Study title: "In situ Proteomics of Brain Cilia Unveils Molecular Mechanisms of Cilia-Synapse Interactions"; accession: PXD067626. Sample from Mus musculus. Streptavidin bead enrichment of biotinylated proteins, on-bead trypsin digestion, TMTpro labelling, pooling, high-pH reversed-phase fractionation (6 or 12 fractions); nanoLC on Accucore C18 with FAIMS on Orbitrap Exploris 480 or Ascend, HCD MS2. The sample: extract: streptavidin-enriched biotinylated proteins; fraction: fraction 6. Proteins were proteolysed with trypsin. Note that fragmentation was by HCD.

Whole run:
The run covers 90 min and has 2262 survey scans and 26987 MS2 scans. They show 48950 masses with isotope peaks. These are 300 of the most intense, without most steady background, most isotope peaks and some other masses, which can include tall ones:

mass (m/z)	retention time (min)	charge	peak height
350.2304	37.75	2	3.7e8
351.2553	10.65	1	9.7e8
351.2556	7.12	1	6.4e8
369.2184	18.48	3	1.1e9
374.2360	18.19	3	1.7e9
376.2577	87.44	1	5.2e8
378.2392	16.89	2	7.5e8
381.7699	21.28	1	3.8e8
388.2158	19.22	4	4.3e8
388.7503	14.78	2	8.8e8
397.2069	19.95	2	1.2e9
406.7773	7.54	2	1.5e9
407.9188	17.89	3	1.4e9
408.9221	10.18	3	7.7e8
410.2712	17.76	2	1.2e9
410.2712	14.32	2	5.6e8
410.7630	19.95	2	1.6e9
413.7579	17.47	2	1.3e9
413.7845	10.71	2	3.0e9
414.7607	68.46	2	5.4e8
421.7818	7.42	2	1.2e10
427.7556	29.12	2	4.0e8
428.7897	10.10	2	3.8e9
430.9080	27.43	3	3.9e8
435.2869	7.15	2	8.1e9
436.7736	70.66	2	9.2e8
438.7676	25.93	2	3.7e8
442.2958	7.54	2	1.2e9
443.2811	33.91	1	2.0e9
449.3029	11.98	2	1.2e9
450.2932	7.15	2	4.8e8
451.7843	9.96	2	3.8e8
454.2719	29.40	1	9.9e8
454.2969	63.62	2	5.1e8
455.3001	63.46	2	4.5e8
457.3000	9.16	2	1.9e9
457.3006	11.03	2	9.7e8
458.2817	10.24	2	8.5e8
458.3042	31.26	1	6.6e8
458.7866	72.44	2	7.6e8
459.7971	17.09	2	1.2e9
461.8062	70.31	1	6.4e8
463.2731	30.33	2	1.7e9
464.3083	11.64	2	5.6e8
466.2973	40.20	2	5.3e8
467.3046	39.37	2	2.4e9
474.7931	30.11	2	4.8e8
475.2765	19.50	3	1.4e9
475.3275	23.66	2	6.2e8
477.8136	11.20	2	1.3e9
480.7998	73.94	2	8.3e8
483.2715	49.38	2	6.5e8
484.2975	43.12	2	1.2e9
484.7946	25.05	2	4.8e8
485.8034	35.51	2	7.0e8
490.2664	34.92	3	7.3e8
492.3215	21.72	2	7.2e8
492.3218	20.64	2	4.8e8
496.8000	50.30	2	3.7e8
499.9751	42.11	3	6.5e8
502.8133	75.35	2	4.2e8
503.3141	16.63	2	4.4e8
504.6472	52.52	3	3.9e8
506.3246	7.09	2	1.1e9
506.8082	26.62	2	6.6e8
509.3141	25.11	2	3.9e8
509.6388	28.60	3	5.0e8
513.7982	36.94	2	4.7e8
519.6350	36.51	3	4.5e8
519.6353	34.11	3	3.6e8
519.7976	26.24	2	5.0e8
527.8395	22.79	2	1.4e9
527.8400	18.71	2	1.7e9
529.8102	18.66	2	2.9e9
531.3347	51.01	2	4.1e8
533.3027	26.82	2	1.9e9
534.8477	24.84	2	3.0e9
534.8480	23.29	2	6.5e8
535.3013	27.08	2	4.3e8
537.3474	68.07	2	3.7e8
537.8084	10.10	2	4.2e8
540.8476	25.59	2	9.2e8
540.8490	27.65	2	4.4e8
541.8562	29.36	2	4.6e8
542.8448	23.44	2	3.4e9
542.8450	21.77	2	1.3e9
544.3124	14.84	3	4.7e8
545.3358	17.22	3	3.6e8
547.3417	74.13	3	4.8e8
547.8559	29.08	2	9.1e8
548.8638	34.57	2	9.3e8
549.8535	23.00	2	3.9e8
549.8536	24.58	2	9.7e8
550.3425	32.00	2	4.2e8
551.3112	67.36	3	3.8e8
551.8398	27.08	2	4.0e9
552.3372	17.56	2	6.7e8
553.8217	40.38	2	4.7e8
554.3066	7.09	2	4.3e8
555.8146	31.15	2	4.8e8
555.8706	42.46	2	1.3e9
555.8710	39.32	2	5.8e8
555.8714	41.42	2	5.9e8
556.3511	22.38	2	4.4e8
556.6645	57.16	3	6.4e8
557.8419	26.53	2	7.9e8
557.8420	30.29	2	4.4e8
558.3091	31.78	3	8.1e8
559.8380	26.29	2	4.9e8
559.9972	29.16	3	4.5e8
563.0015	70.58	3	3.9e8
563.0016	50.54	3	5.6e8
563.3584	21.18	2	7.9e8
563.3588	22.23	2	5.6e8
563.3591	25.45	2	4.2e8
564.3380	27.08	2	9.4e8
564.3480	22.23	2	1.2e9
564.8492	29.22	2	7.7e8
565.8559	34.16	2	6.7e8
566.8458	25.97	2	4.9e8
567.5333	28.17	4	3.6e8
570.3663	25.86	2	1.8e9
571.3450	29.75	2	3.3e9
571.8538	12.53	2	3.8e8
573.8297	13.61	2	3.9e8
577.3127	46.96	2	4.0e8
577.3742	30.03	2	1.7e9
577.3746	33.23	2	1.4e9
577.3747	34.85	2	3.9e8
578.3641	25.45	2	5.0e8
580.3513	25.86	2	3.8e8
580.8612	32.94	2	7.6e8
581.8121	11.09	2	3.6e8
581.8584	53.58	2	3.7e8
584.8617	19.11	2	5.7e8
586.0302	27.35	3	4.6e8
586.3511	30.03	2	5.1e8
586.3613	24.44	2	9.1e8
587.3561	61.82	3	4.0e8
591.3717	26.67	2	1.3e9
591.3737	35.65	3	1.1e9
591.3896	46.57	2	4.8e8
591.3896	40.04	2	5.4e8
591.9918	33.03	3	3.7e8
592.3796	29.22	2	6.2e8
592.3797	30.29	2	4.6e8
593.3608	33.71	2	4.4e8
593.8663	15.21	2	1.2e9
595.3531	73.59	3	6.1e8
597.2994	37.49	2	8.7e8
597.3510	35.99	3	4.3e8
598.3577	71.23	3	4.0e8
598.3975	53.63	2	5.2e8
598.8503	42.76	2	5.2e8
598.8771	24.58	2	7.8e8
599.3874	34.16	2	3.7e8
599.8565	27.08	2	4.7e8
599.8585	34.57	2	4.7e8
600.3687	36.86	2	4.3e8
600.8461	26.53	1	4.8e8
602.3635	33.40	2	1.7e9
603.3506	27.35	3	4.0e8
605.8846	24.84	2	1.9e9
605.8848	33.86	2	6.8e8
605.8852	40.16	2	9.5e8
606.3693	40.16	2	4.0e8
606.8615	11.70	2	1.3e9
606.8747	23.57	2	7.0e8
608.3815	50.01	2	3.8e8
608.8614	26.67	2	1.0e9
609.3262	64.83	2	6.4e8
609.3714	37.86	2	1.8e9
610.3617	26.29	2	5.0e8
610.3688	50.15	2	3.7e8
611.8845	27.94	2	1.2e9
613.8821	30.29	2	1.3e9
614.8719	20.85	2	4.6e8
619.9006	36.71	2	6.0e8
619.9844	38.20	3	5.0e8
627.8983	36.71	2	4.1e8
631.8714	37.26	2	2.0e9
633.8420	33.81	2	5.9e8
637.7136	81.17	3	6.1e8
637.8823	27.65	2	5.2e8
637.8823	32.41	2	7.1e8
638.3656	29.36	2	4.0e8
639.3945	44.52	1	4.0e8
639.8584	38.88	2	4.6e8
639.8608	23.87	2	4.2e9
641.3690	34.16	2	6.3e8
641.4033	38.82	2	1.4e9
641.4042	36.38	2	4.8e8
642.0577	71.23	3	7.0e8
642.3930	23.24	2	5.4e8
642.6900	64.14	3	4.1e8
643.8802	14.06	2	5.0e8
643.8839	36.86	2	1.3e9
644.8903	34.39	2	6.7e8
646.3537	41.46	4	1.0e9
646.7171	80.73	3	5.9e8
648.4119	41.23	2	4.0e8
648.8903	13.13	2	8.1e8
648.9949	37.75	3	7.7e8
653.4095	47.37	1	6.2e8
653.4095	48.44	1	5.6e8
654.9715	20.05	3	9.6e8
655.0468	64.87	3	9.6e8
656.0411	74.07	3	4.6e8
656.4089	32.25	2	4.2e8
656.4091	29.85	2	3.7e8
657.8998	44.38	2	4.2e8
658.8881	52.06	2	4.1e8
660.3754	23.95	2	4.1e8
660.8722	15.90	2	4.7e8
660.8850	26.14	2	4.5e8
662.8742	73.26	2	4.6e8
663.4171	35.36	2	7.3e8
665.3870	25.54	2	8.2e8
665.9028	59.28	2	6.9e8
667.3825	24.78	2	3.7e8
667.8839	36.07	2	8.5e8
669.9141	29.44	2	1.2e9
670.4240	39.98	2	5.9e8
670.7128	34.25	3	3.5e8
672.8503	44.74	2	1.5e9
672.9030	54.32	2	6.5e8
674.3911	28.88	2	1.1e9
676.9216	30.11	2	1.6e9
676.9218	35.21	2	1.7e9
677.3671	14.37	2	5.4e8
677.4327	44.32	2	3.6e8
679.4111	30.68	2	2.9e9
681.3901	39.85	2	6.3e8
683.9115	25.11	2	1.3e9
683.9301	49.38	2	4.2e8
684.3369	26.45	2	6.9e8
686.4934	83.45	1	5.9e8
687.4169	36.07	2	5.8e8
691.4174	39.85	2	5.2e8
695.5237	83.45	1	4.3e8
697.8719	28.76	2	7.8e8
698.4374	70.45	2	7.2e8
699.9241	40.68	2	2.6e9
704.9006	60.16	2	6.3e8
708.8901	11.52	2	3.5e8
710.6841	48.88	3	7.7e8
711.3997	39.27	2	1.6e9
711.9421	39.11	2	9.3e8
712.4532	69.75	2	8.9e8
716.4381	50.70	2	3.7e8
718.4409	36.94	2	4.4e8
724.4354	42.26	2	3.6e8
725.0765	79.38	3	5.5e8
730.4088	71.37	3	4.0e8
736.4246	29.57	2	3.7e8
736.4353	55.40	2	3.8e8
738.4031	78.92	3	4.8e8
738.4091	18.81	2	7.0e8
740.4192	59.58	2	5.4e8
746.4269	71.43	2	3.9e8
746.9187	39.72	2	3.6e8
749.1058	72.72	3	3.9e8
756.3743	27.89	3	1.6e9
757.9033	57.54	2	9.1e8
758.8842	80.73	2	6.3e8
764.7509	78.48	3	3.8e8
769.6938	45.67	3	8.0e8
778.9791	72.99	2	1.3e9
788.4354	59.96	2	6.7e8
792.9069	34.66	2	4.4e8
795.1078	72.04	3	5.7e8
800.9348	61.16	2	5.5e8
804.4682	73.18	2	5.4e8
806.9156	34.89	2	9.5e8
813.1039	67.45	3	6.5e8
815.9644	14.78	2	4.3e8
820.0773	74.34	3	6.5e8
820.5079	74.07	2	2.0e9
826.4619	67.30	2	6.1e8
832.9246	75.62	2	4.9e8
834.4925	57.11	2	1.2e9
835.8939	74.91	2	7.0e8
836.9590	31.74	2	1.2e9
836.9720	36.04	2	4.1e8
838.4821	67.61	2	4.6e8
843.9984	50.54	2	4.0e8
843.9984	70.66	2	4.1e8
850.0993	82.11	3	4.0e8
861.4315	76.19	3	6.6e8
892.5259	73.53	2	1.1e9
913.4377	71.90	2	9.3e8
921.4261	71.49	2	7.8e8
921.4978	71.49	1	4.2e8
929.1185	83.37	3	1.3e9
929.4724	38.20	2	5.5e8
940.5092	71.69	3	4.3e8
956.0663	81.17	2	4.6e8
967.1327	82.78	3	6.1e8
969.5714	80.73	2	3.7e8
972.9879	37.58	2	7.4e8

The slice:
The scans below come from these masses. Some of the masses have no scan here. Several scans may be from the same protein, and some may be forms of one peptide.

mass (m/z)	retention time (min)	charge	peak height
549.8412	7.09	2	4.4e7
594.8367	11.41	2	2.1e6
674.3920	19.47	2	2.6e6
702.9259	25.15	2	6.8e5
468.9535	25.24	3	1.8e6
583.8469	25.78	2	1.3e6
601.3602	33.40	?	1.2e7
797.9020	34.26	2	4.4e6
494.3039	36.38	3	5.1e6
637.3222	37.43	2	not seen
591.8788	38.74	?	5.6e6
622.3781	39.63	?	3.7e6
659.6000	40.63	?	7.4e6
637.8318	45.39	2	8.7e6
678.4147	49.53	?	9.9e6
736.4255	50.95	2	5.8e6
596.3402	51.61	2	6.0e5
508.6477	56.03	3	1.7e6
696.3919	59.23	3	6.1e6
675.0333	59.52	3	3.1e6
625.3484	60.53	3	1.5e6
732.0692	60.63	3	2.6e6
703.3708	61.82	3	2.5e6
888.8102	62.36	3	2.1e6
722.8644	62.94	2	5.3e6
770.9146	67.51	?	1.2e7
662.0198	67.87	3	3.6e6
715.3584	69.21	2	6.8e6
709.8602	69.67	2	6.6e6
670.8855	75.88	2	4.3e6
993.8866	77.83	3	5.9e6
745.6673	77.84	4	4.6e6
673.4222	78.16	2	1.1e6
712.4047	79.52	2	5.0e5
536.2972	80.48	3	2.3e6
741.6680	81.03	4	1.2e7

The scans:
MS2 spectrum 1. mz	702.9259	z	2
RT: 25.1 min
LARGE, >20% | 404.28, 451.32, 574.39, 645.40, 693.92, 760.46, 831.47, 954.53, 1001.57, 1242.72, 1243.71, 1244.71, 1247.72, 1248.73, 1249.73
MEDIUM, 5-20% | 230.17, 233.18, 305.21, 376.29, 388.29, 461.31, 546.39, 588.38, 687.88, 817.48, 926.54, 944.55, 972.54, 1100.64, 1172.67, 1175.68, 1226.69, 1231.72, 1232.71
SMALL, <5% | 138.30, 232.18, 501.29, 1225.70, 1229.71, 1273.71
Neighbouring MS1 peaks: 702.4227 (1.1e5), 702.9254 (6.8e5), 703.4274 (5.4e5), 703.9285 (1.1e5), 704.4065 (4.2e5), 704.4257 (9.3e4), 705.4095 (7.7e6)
Interpretation: [TMTpro]-VGIADGHK[TMTpro]
Assignment confidence: confident
Explained peaks: {"y_1": 451.32, "y_2": 588.38, "y_3": 645.40, "y_5": 831.47, "y_6": 944.55, "y_7": 1001.57, "y_7 2+": 501.29, "b_1": 404.28, "b_2": 461.31, "b_3": 574.39, "b_5": 760.46, "b_6": 817.48, "b_7": 954.53, "y_6-H2O": 926.54, "a_1": 376.29, "a_3": 546.39, "p-H2O 2+": 693.92, "tag ion": 305.21}

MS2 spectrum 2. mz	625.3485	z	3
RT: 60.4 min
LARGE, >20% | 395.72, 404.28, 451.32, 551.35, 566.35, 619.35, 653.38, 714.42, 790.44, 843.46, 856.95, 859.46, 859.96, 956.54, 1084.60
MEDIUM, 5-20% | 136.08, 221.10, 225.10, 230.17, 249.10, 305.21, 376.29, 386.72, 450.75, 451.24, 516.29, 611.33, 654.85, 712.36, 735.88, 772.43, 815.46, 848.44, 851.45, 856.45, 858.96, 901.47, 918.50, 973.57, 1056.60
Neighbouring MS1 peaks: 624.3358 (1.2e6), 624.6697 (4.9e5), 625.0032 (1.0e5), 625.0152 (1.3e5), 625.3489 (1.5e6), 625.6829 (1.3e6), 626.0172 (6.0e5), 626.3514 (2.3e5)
Interpretation: [TMTpro]-VFYELQHSDK[TMTpro]
Assignment confidence: confident
Explained peaks: {"y_1": 451.32, "y_2": 566.35, "y_3": 653.38, "y_4": 790.44, "y_4 2+": 395.72, "y_5": 918.50, "y_6 2+": 516.29, "y_9 2+": 735.88, "b_1": 404.28, "b_2": 551.35, "b_3": 714.42, "b_4": 843.46, "b_5": 956.54, "b_6": 1084.60, "b_7 2+": 611.33, "b_8 2+": 654.85, "b_9 2+": 712.36, "y_4-H2O": 772.43, "y_4-H2O 2+": 386.72, "y_5-NH3": 901.47, "y_5-H2O 2+": 450.75, "y_5-NH3 2+": 451.24, "a_1": 376.29, "a_4": 815.46, "a_6": 1056.60, "p-H2O 3+": 619.35, "internal-HS": 225.10, "Imm-Y": 136.08, "tag ion": 305.21}

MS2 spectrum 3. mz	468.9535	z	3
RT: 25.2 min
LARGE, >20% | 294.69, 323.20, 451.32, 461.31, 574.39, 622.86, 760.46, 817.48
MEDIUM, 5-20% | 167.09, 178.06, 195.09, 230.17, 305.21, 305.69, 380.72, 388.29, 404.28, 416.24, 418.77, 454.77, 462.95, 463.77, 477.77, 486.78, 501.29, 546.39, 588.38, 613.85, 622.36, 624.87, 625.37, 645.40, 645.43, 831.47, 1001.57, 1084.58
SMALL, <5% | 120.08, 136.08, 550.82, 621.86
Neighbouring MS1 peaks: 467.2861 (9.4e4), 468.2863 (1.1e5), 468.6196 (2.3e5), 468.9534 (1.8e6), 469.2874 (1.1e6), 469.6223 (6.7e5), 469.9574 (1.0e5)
The same neutral mass as scan 1, in a different charge state and at about the same time. Shared peaks include scan 1's b_5, b_6, y_1, y_2, y_3, y_5, y_7 and y_7 2+.
Interpretation: [TMTpro]-VGIADGHK[TMTpro]
Assignment confidence: confident
Explained peaks: {"y_1": 451.32, "y_2": 588.38, "y_2 2+": 294.69, "y_3": 645.40, "y_3 2+": 323.20, "y_4 2+": 380.72, "y_5": 831.47, "y_5 2+": 416.24, "y_7": 1001.57, "y_7 2+": 501.29, "b_1": 404.28, "b_2": 461.31, "b_3": 574.39, "b_4": 645.43, "b_5": 760.46, "b_6": 817.48, "b_7 2+": 477.77, "y_6-H2O 2+": 463.77, "a_3": 546.39, "p-H2O 3+": 462.95, "internal-GH-CO": 167.09, "internal-GH": 195.09, "tag ion": 305.21}

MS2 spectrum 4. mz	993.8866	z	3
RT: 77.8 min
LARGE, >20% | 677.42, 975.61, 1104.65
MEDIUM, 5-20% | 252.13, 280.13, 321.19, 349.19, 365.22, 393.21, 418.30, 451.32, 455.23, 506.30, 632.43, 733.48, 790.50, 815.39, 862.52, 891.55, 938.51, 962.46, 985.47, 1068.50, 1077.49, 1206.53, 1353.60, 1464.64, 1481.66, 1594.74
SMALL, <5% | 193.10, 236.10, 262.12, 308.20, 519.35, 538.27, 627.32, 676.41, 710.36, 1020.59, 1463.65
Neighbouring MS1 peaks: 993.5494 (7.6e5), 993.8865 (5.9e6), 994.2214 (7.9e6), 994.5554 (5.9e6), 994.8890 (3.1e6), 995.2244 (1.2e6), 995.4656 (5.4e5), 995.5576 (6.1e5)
Interpretation: [TMTpro]-ITLTEIEPPLM[Oxidation]TATQETIPEK[TMTpro]
Assignment confidence: confident
Explained peaks: {"y_1": 451.32, "y_3": 677.42, "y_4": 790.50, "y_5": 891.55, "y_6": 1020.59, "y_14 2+": 938.51, "b_1": 418.30, "b_2": 519.35, "b_3": 632.43, "b_4": 733.48, "b_5": 862.52, "b_6": 975.61, "b_7": 1104.65, "internal-PPL": 308.20, "internal-PPLM[Oxidation]": 455.23, "internal-PPLM[Oxidation]TA": 627.32}

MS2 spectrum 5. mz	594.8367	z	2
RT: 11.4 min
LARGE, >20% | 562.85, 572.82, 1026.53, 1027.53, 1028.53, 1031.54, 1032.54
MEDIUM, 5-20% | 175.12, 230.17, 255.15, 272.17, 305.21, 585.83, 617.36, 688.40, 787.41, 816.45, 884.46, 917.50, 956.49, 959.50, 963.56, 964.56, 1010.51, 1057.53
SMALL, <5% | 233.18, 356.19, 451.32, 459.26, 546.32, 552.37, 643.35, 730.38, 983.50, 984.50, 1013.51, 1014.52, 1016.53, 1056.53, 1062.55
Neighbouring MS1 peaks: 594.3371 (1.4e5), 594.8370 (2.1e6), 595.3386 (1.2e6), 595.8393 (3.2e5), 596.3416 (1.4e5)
Interpretation: [TMTpro]-PGSAAQTPR
Assignment confidence: confident
Explained peaks: {"y_1": 175.12, "y_2": 272.17, "y_6": 643.35, "y_7": 730.38, "y_8": 787.41, "b_3": 546.32, "b_4": 617.36, "b_5": 688.40, "b_6": 816.45, "b_7": 917.50, "y_2-NH3": 255.15, "y_3-NH3": 356.19, "p-H2O 2+": 585.83, "tag ion": 305.21}

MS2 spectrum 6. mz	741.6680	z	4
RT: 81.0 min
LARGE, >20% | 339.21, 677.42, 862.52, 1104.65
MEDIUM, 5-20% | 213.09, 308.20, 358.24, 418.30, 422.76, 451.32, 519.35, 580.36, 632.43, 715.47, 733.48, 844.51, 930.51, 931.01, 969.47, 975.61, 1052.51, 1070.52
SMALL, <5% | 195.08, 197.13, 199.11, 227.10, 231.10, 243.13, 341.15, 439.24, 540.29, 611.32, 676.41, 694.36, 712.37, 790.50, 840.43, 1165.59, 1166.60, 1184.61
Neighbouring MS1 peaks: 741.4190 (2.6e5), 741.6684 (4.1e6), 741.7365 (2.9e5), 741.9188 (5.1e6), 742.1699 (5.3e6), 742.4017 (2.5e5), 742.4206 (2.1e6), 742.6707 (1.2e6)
Against scan 4, this peptide measures about 16.00 Da lighter. The peaks in common include scan 4's b_3, b_4, b_5, b_6, b_7, y_1, y_3 and y_4. Moved by the same mass, divided by the ion's charge: scan 4's y_14 2+ to 930.51.
Interpretation: [TMTpro]-ITLTEIEPPLMTATQETIPEK[TMTpro]
Assignment confidence: confident
Explained peaks: {"y_1": 451.32, "y_2": 580.36, "y_3": 677.42, "y_3 2+": 339.21, "y_4": 790.50, "y_14 2+": 930.51, "b_1": 418.30, "b_2": 519.35, "b_3": 632.43, "b_4": 733.48, "b_5": 862.52, "b_6": 975.61, "b_7": 1104.65, "b_4-H2O": 715.47, "b_5-H2O": 844.51, "internal-EP-CO": 199.11, "internal-TE-H2O": 213.09, "internal-EP": 227.10, "internal-TE": 231.10, "internal-EI": 243.13, "internal-PPL": 308.20, "internal-PPLM": 439.24, "internal-PPLMT": 540.29, "internal-PPLMTA": 611.32, "y_14 2+ M+1": 931.01}

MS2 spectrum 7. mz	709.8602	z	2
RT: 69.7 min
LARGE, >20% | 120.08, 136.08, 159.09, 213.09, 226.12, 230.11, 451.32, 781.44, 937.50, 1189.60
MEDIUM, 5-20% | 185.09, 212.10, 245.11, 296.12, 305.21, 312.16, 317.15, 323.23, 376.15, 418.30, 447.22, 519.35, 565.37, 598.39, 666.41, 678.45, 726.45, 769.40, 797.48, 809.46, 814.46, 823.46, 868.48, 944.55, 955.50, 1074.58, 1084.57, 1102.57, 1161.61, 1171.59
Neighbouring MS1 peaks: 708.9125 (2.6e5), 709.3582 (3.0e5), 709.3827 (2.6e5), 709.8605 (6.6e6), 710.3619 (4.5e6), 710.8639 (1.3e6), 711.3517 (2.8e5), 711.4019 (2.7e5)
Interpretation: [TMTpro]-LTFDSSFSPN
Assignment confidence: confident
Explained peaks: {"y_2": 230.11, "y_3": 317.15, "b_1": 418.30, "b_2": 519.35, "b_3": 666.41, "b_4": 781.44, "b_5": 868.48, "b_6": 955.50, "b_7": 1102.57, "b_8": 1189.60, "y_2-H2O": 212.10, "y_2-NH3": 213.09, "b_6-H2O": 937.50, "b_7-H2O": 1084.57, "b_8-H2O": 1171.59, "a_7": 1074.58, "a_8": 1161.61, "internal-SP": 185.09, "Imm-F": 120.08, "tag ion": 305.21}

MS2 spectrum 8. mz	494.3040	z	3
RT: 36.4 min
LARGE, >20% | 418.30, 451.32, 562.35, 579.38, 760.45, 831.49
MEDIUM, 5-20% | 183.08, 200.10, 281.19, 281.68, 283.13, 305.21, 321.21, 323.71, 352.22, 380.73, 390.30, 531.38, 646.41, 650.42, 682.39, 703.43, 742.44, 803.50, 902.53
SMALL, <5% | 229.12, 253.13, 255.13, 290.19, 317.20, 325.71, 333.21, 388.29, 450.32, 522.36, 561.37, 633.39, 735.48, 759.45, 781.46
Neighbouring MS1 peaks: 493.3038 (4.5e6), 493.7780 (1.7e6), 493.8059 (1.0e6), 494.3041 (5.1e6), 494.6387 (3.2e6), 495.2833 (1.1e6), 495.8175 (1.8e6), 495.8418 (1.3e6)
Interpretation: [TMTpro]-IIDGGAAQK[TMTpro]
Assignment confidence: confident
Explained peaks: {"y_1": 451.32, "y_2": 579.38, "y_2 2+": 290.19, "y_3": 650.42, "y_3 2+": 325.71, "b_1": 418.30, "b_2": 531.38, "b_3": 646.41, "b_4": 703.43, "b_5": 760.45, "b_6": 831.49, "b_7": 902.53, "y_2-H2O": 561.37, "y_2-NH3": 562.35, "y_2-NH3 2+": 281.68, "y_3-NH3": 633.39, "y_3-NH3 2+": 317.20, "b_5-H2O": 742.44, "a_1": 390.30, "a_6": 803.50, "internal-AQ": 200.10, "internal-ID": 229.12, "tag ion": 305.21}

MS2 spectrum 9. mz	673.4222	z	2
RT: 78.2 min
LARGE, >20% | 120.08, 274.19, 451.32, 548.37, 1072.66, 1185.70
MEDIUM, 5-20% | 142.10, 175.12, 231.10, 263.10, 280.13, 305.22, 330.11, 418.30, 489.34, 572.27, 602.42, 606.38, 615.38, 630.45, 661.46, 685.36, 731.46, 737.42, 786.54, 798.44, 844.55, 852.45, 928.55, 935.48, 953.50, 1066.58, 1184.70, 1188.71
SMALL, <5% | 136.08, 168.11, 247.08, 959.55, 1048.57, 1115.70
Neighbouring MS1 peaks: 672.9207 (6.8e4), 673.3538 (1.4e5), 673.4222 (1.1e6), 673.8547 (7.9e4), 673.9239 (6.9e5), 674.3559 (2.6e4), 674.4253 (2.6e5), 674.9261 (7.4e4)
Interpretation: [TMTpro]-IAIELLDVR
Assignment confidence: confident
Explained peaks: {"y_1": 175.12, "y_2": 274.19, "y_5": 615.38, "y_8": 928.55, "b_1": 418.30, "b_2": 489.34, "b_3": 602.42, "b_4": 731.46, "b_5": 844.55, "b_7": 1072.66, "tag ion": 305.22}

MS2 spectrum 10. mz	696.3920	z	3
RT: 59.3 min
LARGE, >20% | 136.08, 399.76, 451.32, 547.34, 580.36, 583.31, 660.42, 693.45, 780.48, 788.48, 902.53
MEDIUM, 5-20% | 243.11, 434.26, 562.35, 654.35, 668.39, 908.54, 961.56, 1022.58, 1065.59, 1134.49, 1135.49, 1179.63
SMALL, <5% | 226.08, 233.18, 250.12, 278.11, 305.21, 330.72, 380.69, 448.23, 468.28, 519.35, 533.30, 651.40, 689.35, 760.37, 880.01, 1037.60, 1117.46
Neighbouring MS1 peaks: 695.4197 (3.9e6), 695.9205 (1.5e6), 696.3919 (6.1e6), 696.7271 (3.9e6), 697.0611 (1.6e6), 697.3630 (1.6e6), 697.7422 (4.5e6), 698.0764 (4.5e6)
Interpretation: [TMTpro]-EILQNYNQSLEK[TMTpro]
Assignment confidence: confident
Explained peaks: {"y_1": 451.32, "y_2": 580.36, "y_3": 693.45, "y_4": 780.48, "y_5": 908.54, "y_6": 1022.58, "b_1": 434.26, "b_2": 547.34, "b_3": 660.42, "b_4": 788.48, "b_5": 902.53, "b_6": 1065.59, "b_7": 1179.63, "y_2-H2O": 562.35, "a_2": 519.35, "a_6": 1037.60, "internal-QN": 243.11, "internal-NY-CO": 250.12, "internal-NY": 278.11, "Imm-Y": 136.08, "tag ion": 305.21}

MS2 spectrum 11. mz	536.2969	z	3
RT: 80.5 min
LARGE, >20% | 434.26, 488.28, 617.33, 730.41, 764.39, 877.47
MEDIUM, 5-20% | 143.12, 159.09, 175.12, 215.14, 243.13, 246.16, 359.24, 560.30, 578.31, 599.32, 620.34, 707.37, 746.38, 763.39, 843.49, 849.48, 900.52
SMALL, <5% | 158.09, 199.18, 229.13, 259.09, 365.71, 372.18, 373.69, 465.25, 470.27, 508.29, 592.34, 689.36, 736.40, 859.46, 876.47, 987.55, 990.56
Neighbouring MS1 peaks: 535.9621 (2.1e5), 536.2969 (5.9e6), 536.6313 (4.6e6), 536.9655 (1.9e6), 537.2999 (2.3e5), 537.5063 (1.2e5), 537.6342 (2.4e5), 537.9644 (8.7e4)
Interpretation: [TMTpro]-EWSGLLEELAR
Assignment confidence: confident
Explained peaks: {"y_1": 175.12, "y_2": 246.16, "y_3": 359.24, "y_4": 488.28, "y_5": 617.33, "y_6": 730.41, "y_6 2+": 365.71, "y_7": 843.49, "y_8": 900.52, "y_9": 987.55, "b_1": 434.26, "b_2": 620.34, "b_3": 707.37, "b_4": 764.39, "b_5": 877.47, "b_6": 990.56, "y_1-NH3": 158.09, "y_2-NH3": 229.13, "y_4-H2O": 470.27, "y_5-H2O": 599.32, "y_10-H2O 2+": 578.31, "b_3-H2O": 689.36, "b_4-H2O": 746.38, "b_5-H2O": 859.46, "a_2": 592.34, "a_4": 736.40, "a_5": 849.48, "internal-LE-CO": 215.14, "internal-LE": 243.13, "internal-EE": 259.09, "internal-LEE": 372.18, "Imm-W": 159.09}

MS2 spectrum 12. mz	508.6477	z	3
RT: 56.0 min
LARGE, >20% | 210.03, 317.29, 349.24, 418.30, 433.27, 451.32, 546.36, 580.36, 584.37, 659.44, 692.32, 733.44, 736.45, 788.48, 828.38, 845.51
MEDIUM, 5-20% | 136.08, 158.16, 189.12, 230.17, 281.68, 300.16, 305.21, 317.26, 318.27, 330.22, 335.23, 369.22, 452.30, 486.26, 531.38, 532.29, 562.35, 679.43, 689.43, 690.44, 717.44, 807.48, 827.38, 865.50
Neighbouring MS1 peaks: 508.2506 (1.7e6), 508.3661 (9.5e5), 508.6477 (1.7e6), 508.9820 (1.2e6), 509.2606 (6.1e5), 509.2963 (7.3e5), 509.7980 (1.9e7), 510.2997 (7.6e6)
Interpretation: [TMTpro]-QLLEGVEK[TMTpro]
Assignment confidence: confident
Explained peaks: {"y_1": 451.32, "y_2": 580.36, "y_3": 679.43, "y_4": 736.45, "y_5": 865.50, "b_1": 433.27, "b_2": 546.36, "b_3": 659.44, "b_4": 788.48, "b_5": 845.51, "y_2-H2O": 562.35, "y_2-H2O 2+": 281.68, "internal-LEG": 300.16, "tag ion": 305.21}

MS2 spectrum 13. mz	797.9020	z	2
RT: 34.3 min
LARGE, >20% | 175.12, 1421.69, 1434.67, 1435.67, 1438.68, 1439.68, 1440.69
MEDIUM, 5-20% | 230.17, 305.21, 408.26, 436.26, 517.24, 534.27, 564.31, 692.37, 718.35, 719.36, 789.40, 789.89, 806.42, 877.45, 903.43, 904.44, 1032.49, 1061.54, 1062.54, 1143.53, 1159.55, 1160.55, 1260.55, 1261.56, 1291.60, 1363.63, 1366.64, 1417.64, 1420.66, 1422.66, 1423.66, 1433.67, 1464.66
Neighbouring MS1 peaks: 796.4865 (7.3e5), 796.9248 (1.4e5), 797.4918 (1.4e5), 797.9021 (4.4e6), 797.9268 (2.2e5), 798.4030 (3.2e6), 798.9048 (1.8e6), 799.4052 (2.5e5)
Interpretation: [TMTpro]-MQQGGAPSPFDR
Assignment confidence: confident
Explained peaks: {"y_1": 175.12, "y_4": 534.27, "y_6": 718.35, "y_7": 789.40, "y_9": 903.43, "y_11": 1159.55, "b_1": 436.26, "b_2": 564.31, "b_3": 692.37, "b_5": 806.42, "b_6": 877.45, "b_8": 1061.54, "y_4-NH3": 517.24, "a_1": 408.26, "tag ion": 305.21}

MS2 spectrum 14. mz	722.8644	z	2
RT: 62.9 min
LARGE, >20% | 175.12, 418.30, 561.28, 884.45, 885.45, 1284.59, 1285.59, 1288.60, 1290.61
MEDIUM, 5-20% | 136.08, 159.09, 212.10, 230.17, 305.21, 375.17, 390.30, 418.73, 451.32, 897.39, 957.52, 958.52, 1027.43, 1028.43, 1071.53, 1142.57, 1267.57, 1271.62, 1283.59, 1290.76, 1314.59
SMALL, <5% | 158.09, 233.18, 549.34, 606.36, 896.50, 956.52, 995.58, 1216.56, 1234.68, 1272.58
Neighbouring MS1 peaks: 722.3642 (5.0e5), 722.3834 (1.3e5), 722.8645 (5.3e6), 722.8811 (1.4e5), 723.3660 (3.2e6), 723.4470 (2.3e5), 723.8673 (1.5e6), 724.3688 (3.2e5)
Interpretation: [TMTpro]-IMGYDWAER
Assignment confidence: confident
Explained peaks: {"y_1": 175.12, "y_4": 561.28, "y_8": 1027.43, "b_1": 418.30, "b_2": 549.34, "b_3": 606.36, "b_5": 884.45, "y_1-NH3": 158.09, "a_1": 390.30, "Imm-Y": 136.08, "Imm-W": 159.09, "tag ion": 305.21}

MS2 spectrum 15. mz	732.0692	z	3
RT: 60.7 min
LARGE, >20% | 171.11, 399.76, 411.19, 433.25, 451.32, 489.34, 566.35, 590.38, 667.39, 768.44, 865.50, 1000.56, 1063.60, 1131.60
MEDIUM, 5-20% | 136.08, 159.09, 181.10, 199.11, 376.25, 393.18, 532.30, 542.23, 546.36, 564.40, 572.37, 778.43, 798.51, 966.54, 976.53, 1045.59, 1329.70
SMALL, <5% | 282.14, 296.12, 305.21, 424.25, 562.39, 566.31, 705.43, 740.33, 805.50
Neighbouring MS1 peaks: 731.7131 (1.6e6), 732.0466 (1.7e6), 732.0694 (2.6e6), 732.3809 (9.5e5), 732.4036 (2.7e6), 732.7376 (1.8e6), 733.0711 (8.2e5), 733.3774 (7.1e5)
Interpretation: [TMTpro]-ALTPPTDMPTPTTDK[TMTpro]
Assignment confidence: confident
Explained peaks: {"y_1": 451.32, "y_2": 566.35, "y_3": 667.39, "y_4": 768.44, "y_5": 865.50, "y_5 2+": 433.25, "y_6": 966.54, "y_7": 1063.60, "y_7 2+": 532.30, "b_1": 376.25, "b_2": 489.34, "b_3": 590.38, "b_7": 1000.56, "b_8": 1131.60, "b_10": 1329.70, "y_5-H2O 2+": 424.25, "y_7-H2O": 1045.59, "b_3-H2O": 572.37, "a_3": 562.39, "internal-TP-CO": 171.11, "internal-TP-H2O": 181.10, "internal-TP": 199.11, "internal-PPTD": 411.19, "internal-PPTDM": 542.23, "tag ion": 305.21}

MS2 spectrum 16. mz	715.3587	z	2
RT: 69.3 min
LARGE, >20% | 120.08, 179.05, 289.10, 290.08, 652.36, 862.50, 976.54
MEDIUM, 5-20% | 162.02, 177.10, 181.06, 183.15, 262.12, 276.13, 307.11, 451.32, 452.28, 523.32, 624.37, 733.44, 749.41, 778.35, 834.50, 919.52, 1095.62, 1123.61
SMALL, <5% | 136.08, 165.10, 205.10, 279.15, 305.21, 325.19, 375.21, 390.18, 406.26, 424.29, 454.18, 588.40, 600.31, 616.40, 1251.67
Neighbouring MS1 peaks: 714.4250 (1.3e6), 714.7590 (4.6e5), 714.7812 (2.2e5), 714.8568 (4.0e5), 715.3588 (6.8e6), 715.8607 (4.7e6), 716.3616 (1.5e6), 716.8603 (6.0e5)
Interpretation: [TMTpro]-FAEPIGGFQC[Carbamidomethyl]
Assignment confidence: confident
Explained peaks: {"y_1": 179.05, "y_2": 307.11, "y_3": 454.18, "y_7": 778.35, "b_1": 452.28, "b_2": 523.32, "b_3": 652.36, "b_4": 749.41, "b_5": 862.50, "b_6": 919.52, "b_7": 976.54, "b_8": 1123.61, "b_9": 1251.67, "y_2-H2O": 289.10, "y_2-NH3": 290.08, "a_1": 424.29, "a_3": 624.37, "a_5": 834.50, "a_8": 1095.62, "internal-GF-CO": 177.10, "internal-GF": 205.10, "internal-GGF": 262.12, "internal-FQ": 276.13, "internal-PIGG": 325.19, "internal-GGFQ": 390.18, "internal-PIGGFQ": 600.31, "Imm-F": 120.08, "tag ion": 305.21}

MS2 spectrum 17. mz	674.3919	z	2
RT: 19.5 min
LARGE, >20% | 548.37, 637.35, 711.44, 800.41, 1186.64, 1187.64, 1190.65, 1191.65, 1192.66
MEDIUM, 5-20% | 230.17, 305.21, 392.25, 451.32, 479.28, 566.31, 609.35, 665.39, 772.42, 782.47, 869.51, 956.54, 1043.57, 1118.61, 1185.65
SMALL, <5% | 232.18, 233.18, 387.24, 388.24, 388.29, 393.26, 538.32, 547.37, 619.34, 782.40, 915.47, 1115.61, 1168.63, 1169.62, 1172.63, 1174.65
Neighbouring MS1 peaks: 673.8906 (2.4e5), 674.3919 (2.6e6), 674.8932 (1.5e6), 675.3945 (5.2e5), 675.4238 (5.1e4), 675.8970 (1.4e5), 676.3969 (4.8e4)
Interpretation: [TMTpro]-SSSAYPK[TMTpro]
Assignment confidence: confident
Explained peaks: {"y_1": 451.32, "y_2": 548.37, "y_3": 711.44, "y_4": 782.47, "y_5": 869.51, "y_6": 956.54, "b_1": 392.25, "b_2": 479.28, "b_3": 566.31, "b_4": 637.35, "b_5": 800.41, "b_4-H2O": 619.34, "b_5-H2O": 782.40, "a_3": 538.32, "a_4": 609.35, "a_5": 772.42, "p-H2O 2+": 665.39, "tag ion": 305.21}

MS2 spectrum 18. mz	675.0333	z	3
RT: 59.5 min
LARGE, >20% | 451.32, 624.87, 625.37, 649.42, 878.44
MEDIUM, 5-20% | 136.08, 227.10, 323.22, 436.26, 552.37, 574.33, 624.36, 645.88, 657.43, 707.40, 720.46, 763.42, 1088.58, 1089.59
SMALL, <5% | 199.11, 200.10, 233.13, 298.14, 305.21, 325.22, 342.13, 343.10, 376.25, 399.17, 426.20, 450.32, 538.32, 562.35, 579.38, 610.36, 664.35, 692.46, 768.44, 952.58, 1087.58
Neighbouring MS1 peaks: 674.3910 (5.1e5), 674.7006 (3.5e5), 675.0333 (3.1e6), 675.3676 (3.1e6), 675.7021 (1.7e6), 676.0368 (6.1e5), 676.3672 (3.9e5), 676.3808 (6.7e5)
Interpretation: [TMTpro]-MPMVDPEAQAPTK[TMTpro]
Assignment confidence: confident
Explained peaks: {"y_1": 451.32, "y_2": 552.37, "y_3": 649.42, "y_3 2+": 325.22, "y_4": 720.46, "b_1": 436.26, "b_3": 664.35, "b_4": 763.42, "b_5": 878.44, "internal-PEA": 298.14, "internal-DPE": 342.13, "internal-PEAQ": 426.20, "tag ion": 305.21}

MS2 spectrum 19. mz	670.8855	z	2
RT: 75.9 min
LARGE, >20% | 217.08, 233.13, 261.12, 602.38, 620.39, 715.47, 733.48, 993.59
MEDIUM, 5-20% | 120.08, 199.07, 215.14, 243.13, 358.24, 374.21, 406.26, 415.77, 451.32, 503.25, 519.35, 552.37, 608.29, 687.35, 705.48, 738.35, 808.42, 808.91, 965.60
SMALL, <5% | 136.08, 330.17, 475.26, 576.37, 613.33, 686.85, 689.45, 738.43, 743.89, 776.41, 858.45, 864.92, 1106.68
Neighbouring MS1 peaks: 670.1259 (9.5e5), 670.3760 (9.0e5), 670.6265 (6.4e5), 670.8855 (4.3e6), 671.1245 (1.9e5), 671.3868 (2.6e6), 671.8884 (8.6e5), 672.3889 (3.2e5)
Interpretation: [TMTpro]-TITLPYLES
Assignment confidence: confident
Explained peaks: {"y_5": 608.29, "b_1": 406.26, "b_2": 519.35, "b_3": 620.39, "b_4": 733.48, "b_6": 993.59, "b_7": 1106.68, "y_2-H2O": 217.08, "y_3-H2O": 330.17, "b_3-H2O": 602.38, "b_4-H2O": 715.47, "a_4": 705.48, "a_6": 965.60, "internal-IT": 215.14, "internal-PY-CO": 233.13, "internal-LE": 243.13, "internal-PY": 261.12, "internal-LPY": 374.21, "internal-TLPY": 475.26, "internal-PYLE": 503.25, "Imm-Y": 136.08}

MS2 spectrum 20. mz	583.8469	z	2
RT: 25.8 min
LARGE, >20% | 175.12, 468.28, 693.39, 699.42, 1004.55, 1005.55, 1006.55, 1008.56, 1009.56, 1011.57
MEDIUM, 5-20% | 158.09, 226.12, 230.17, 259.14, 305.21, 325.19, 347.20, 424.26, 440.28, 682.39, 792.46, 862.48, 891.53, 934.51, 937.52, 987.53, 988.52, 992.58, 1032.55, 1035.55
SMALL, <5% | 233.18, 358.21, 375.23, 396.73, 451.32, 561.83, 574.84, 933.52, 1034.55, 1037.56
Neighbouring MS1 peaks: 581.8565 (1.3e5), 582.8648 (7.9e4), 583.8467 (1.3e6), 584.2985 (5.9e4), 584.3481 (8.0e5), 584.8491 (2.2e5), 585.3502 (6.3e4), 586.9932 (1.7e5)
Interpretation: [TMTpro]-YPQVVTR
Assignment confidence: confident
Explained peaks: {"y_1": 175.12, "y_3": 375.23, "y_6": 699.42, "b_1": 468.28, "b_3": 693.39, "b_4": 792.46, "b_5": 891.53, "b_6": 992.58, "y_1-NH3": 158.09, "y_2-NH3": 259.14, "y_3-NH3": 358.21, "y_6-NH3": 682.39, "a_1": 440.28, "p-H2O 2+": 574.84, "internal-PQV": 325.19, "internal-PQVV": 424.26, "tag ion": 305.21}

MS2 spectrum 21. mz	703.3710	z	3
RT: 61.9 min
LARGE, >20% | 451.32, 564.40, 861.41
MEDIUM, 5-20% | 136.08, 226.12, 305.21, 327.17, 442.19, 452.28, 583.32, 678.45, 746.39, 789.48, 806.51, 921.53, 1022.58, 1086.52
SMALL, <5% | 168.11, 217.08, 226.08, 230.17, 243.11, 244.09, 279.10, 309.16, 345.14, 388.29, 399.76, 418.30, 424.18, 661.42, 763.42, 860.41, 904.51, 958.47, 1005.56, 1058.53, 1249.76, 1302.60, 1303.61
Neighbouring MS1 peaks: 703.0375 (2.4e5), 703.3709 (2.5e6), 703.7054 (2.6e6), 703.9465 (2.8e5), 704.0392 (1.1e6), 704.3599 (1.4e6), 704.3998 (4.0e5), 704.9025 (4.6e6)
Interpretation: [TMTpro]-FMYDPQTDQNIK[TMTpro]
Assignment confidence: confident
Explained peaks: {"y_1": 451.32, "y_2": 564.40, "y_3": 678.45, "y_4": 806.51, "y_5": 921.53, "y_6": 1022.58, "b_1": 452.28, "b_2": 583.32, "b_3": 746.39, "b_4": 861.41, "b_5": 958.47, "b_6": 1086.52, "b_8": 1302.60, "y_3-NH3": 661.42, "y_4-NH3": 789.48, "y_5-NH3": 904.51, "y_6-NH3": 1005.56, "a_6": 1058.53, "internal-TD": 217.08, "internal-PQ": 226.12, "internal-QN": 243.11, "internal-DQ": 244.09, "internal-YD": 279.10, "internal-PQT-H2O": 309.16, "internal-PQT": 327.17, "internal-QTD": 345.14, "internal-DPQT": 442.19, "Imm-Y": 136.08, "tag ion": 305.21, "b_8 M+1": 1303.61}

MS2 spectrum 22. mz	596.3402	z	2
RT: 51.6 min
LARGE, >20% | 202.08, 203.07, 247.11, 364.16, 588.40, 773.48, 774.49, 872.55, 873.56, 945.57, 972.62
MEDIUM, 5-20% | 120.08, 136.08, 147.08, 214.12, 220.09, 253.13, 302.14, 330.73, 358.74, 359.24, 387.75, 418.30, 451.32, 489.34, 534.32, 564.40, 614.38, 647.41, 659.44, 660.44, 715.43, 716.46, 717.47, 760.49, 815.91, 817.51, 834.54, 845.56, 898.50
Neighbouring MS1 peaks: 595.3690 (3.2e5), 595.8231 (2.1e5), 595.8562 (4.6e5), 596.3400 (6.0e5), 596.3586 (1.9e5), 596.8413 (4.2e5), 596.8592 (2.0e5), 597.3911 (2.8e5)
Interpretation: [TMTpro]-QTIIGQPM
Assignment confidence: confident
Explained peaks: {"y_2": 247.11, "b_2": 534.32, "b_3": 647.41, "b_4": 760.49, "b_5": 817.51, "b_6": 945.57}

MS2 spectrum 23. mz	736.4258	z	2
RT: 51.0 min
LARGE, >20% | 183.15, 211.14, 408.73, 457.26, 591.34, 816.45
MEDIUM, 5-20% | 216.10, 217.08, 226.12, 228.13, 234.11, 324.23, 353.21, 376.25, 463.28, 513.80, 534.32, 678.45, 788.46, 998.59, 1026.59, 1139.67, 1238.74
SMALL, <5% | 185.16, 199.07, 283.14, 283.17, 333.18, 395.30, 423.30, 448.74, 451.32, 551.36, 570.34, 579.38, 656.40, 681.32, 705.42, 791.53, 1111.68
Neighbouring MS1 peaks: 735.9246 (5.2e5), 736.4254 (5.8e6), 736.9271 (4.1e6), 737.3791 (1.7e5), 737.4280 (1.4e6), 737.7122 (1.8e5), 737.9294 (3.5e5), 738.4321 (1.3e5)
Interpretation: [TMTpro]-ASAGPQPLLVQS
Assignment confidence: confident
Explained peaks: {"y_2": 234.11, "y_3": 333.18, "y_6": 656.40, "b_1": 376.25, "b_2": 463.28, "b_3": 534.32, "b_4": 591.34, "b_6": 816.45, "b_8": 1026.59, "b_9": 1139.67, "b_10": 1238.74, "y_2-H2O": 216.10, "y_2-NH3": 217.08, "a_6": 788.46, "a_8": 998.59, "a_9": 1111.68, "internal-PL-CO": 183.15, "internal-PL": 211.14, "internal-PQ": 226.12, "internal-VQ": 228.13, "internal-GPQ": 283.14, "internal-PLL": 324.23, "internal-PLLV": 423.30, "internal-PLLVQ": 551.36}

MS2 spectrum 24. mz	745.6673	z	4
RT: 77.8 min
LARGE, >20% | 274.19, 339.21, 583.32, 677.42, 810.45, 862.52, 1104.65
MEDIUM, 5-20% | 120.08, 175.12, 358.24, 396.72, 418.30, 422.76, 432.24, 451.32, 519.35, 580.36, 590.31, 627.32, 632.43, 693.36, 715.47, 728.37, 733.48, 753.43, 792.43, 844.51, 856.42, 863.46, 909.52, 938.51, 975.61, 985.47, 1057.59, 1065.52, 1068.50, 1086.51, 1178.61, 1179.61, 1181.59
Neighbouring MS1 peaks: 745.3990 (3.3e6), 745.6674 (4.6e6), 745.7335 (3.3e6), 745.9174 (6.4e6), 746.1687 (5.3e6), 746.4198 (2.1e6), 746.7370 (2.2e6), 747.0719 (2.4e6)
The same neutral mass as scan 4, at another charge and at about the same time. Recurring here: scan 4's b_3, b_4, b_5, b_6, b_7, y_1, y_3 and y_14 2+.
Interpretation: [TMTpro]-ITLTEIEPPLM[Oxidation]TATQETIPEK[TMTpro]
Assignment confidence: confident
Explained peaks: {"y_1": 451.32, "y_2": 580.36, "y_3": 677.42, "y_3 2+": 339.21, "y_14 2+": 938.51, "b_1": 418.30, "b_2": 519.35, "b_3": 632.43, "b_4": 733.48, "b_5": 862.52, "b_6": 975.61, "b_7": 1104.65, "b_4-H2O": 715.47, "b_5-H2O": 844.51, "internal-PPLM[Oxidation]TA": 627.32}
Probably co-isolated: [TMTpro]-EMQVASDLFVGGIPPDVR/3 at m/z 745.40, with y_1 175.12, y_2 274.19, y_5 583.32, b_3 693.36, y_7 753.43, b_4 792.43, y_8 810.45, b_5 863.46, y_9 909.52, b_7 1065.52, b_8 1178.61

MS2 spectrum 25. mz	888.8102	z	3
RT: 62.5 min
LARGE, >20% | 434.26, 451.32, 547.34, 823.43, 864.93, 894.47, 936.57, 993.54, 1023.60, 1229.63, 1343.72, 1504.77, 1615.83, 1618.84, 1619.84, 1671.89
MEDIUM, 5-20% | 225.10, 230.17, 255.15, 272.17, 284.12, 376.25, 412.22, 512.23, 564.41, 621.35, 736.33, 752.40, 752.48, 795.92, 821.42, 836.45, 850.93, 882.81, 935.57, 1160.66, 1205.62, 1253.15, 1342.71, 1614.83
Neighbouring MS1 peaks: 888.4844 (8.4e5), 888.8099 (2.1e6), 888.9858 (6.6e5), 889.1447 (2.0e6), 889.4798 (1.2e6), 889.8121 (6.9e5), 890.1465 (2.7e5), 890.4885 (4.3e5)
Interpretation: [TMTpro]-ASTGMAAVPDALDHSPSSTLK[TMTpro]
Assignment confidence: confident
Explained peaks: {"y_1": 451.32, "y_2": 564.41, "y_4": 752.48, "y_6": 936.57, "y_7": 1023.60, "y_8": 1160.66, "y_13": 1671.89, "y_13 2+": 836.45, "b_1": 376.25, "b_4": 621.35, "b_5": 752.40, "b_6": 823.43, "b_7": 894.47, "b_8": 993.54, "b_10": 1205.62, "b_13": 1504.77, "b_14 2+": 821.42, "b_15 2+": 864.93, "p-H2O 3+": 882.81, "internal-HS": 225.10, "internal-PDA": 284.12, "internal-PDALD": 512.23}

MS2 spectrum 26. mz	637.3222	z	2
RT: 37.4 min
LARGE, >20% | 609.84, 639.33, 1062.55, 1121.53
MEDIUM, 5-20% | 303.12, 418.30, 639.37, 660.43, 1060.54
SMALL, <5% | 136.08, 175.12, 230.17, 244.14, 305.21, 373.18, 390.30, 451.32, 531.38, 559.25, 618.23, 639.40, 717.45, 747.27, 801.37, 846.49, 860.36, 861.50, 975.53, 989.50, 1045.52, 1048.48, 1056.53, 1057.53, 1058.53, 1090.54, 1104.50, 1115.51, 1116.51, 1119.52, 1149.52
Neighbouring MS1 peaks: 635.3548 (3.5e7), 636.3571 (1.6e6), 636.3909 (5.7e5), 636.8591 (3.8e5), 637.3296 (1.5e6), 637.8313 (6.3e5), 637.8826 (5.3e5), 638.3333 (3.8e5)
Interpretation: not identified

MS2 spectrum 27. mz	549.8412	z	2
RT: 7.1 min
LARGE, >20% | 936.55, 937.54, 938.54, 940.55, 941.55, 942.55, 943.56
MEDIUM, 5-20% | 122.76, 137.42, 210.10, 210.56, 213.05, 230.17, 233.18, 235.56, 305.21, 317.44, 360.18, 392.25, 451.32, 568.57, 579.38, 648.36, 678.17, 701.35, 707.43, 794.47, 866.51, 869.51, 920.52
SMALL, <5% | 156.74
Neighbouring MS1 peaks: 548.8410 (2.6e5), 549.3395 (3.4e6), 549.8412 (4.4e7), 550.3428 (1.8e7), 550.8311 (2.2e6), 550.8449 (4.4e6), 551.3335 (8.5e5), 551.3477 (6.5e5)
Interpretation: unassigned

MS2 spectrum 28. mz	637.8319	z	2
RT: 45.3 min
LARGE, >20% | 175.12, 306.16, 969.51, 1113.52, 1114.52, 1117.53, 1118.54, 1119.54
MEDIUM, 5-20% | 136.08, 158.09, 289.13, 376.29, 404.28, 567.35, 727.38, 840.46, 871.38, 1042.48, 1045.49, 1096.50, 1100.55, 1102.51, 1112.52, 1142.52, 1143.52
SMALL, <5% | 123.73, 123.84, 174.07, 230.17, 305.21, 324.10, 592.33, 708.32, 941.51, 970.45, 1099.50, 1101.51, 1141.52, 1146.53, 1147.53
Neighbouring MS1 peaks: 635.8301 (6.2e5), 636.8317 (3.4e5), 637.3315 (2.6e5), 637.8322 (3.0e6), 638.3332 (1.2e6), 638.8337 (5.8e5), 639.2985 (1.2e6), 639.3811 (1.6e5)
Interpretation: [TMTpro]-VYC[Carbamidomethyl]LEMR
Assignment confidence: confident
Explained peaks: {"y_1": 175.12, "y_2": 306.16, "y_5": 708.32, "y_6": 871.38, "b_1": 404.28, "b_2": 567.35, "b_3": 727.38, "b_4": 840.46, "b_5": 969.51, "b_6": 1100.55, "y_1-NH3": 158.09, "y_2-NH3": 289.13, "a_1": 376.29, "a_5": 941.51, "Imm-Y": 136.08, "tag ion": 305.21}

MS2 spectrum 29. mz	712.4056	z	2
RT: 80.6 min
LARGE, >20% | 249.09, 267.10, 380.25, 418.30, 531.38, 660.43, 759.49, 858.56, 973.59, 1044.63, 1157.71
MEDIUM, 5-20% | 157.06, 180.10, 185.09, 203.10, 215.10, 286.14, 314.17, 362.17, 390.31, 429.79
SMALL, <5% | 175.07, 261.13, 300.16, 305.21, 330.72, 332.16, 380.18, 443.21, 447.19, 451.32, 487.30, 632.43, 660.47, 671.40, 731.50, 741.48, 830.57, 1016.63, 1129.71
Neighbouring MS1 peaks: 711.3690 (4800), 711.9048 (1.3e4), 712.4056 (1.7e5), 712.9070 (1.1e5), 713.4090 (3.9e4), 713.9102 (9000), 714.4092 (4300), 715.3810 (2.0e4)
Interpretation: [TMTpro]-IIEVVDAIM[Oxidation]T
Assignment confidence: confident
Explained peaks: {"y_2": 267.10, "y_3": 380.18, "b_1": 418.30, "b_2": 531.38, "b_3": 660.43, "b_4": 759.49, "b_5": 858.56, "b_6": 973.59, "b_7": 1044.63, "b_8": 1157.71, "y_2-CH4SO": 203.10, "y_2-H2O": 249.09, "y_3-H2O": 362.17, "b_4-H2O": 741.48, "a_1": 390.31, "a_3": 632.43, "a_4": 731.50, "a_5": 830.57, "a_7": 1016.63, "a_8": 1129.71, "internal-VD": 215.10, "internal-IM[Oxidation]": 261.13, "internal-VDA": 286.14, "internal-DAI": 300.16, "internal-VVD": 314.17, "internal-AIM[Oxidation]": 332.16, "internal-EVVD": 443.21, "internal-DAIM[Oxidation]": 447.19, "tag ion": 305.21}

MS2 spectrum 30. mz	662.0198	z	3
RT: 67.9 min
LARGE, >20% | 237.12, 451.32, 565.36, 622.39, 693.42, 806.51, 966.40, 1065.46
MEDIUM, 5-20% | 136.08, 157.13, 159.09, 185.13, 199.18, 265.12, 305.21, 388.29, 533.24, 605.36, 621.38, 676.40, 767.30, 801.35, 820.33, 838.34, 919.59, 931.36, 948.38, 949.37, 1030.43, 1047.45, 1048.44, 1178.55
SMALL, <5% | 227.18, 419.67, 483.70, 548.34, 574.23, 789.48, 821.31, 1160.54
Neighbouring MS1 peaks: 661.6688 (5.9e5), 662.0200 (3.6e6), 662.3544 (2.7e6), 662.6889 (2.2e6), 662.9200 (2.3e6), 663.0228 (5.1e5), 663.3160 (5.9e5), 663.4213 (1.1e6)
Interpretation: TYSWDNAQVILAGNK[TMTpro]
Assignment confidence: confident
Explained peaks: {"y_1": 451.32, "y_2": 565.36, "y_3": 622.39, "y_4": 693.42, "y_5": 806.51, "y_6": 919.59, "b_2": 265.12, "b_6": 767.30, "b_7": 838.34, "b_8": 966.40, "b_9": 1065.46, "b_10": 1178.55, "y_2-NH3": 548.34, "y_3-NH3": 605.36, "y_4-NH3": 676.40, "y_5-NH3": 789.48, "b_7-H2O": 820.33, "b_7-NH3": 821.31, "b_8-H2O": 948.38, "b_8-NH3": 949.37, "b_9-H2O": 1047.45, "b_9-NH3": 1048.44, "b_10-H2O": 1160.54, "a_2": 237.12, "internal-LA-CO": 157.13, "internal-LA": 185.13, "internal-IL-CO": 199.18, "internal-IL": 227.18, "Imm-Y": 136.08, "Imm-W": 159.09, "tag ion": 305.21}

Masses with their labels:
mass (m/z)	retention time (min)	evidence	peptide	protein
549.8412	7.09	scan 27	unknown	-
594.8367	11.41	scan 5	[TMTpro]-PGSAAQTPR	Crmp1
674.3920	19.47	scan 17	[TMTpro]-SSSAYPK[TMTpro]	Pfkp
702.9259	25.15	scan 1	[TMTpro]-VGIADGHK[TMTpro]	Pfkp
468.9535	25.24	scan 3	[TMTpro]-VGIADGHK[TMTpro]	Pfkp
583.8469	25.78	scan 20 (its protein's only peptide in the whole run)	[TMTpro]-YPQVVTR	Pnpla6 (or a close relative) (rests on one peptide)
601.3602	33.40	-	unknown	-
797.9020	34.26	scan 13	[TMTpro]-MQQGGAPSPFDR	Pfkp
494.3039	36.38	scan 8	[TMTpro]-IIDGGAAQK[TMTpro]	Dlg2
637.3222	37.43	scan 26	unknown	-
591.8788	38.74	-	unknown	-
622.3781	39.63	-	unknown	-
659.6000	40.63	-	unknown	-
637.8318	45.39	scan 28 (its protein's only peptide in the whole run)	[TMTpro]-VYC[Carbamidomethyl]LEMR	Mfn2 (rests on one peptide)
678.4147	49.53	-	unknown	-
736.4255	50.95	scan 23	[TMTpro]-ASAGPQPLLVQS	Tln1
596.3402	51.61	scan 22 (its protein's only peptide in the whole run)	[TMTpro]-QTIIGQPM	Trim2 (rests on one peptide)
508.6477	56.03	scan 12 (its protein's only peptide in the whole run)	[TMTpro]-QLLEGVEK[TMTpro]	Prl (rests on one peptide)
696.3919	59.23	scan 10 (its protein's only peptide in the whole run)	[TMTpro]-EILQNYNQSLEK[TMTpro]	Skic3 (rests on one peptide)
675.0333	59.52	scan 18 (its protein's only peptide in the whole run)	[TMTpro]-MPMVDPEAQAPTK[TMTpro]	Chrm1 (rests on one peptide)
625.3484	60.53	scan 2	[TMTpro]-VFYELQHSDK[TMTpro]	Usp7
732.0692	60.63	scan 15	[TMTpro]-ALTPPTDMPTPTTDK[TMTpro]	Rufy3
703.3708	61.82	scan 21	[TMTpro]-FMYDPQTDQNIK[TMTpro]	Usp7
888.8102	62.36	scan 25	[TMTpro]-ASTGMAAVPDALDHSPSSTLK[TMTpro]	Rtn1
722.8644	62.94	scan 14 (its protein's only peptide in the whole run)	[TMTpro]-IMGYDWAER	Rars2 (rests on one peptide)
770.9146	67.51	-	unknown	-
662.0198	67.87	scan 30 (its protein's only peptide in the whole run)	TYSWDNAQVILAGNK[TMTpro]	Rab3c (rests on one peptide)
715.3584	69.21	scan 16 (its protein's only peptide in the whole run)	[TMTpro]-FAEPIGGFQC[Carbamidomethyl]	Ppme1 (rests on one peptide)
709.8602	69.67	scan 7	[TMTpro]-LTFDSSFSPN	Vdac1
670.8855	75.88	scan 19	[TMTpro]-TITLPYLES	Dcps
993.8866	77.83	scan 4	[TMTpro]-ITLTEIEPPLM[Oxidation]TATQETIPEK[TMTpro]	Rtn1
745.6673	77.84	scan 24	[TMTpro]-ITLTEIEPPLM[Oxidation]TATQETIPEK[TMTpro]	Rtn1
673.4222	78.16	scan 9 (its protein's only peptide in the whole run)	[TMTpro]-IAIELLDVR	Fastkd1 (rests on one peptide)
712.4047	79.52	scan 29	[TMTpro]-IIEVVDAIM[Oxidation]T	Pfkp
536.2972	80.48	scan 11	[TMTpro]-EWSGLLEELAR	Pfkp
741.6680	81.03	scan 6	[TMTpro]-ITLTEIEPPLMTATQETIPEK[TMTpro]	Rtn1

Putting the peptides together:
- Scans 1, 3, 11, 13, 17 and 29: 5 peptides of ATP-dependent 6-phosphofructokinase, platelet type (Pfkp, Q9WUA3). These scans cover residues 8-14, 139-149, 193-202, 434-441 and 671-682 of its 784 residues.
- Scans 2 and 21: 2 peptides of Ubiquitin carboxyl-terminal hydrolase 7 (Usp7, Q6A4J8). These scans cover residues 264-273 and 410-421 of its 1103 residues.
- Scans 4, 6, 24 and 25: 2 peptides of Reticulon-1 (Rtn1, Q8K0T0). These scans cover residues 78-98 and 283-303 of its 780 residues.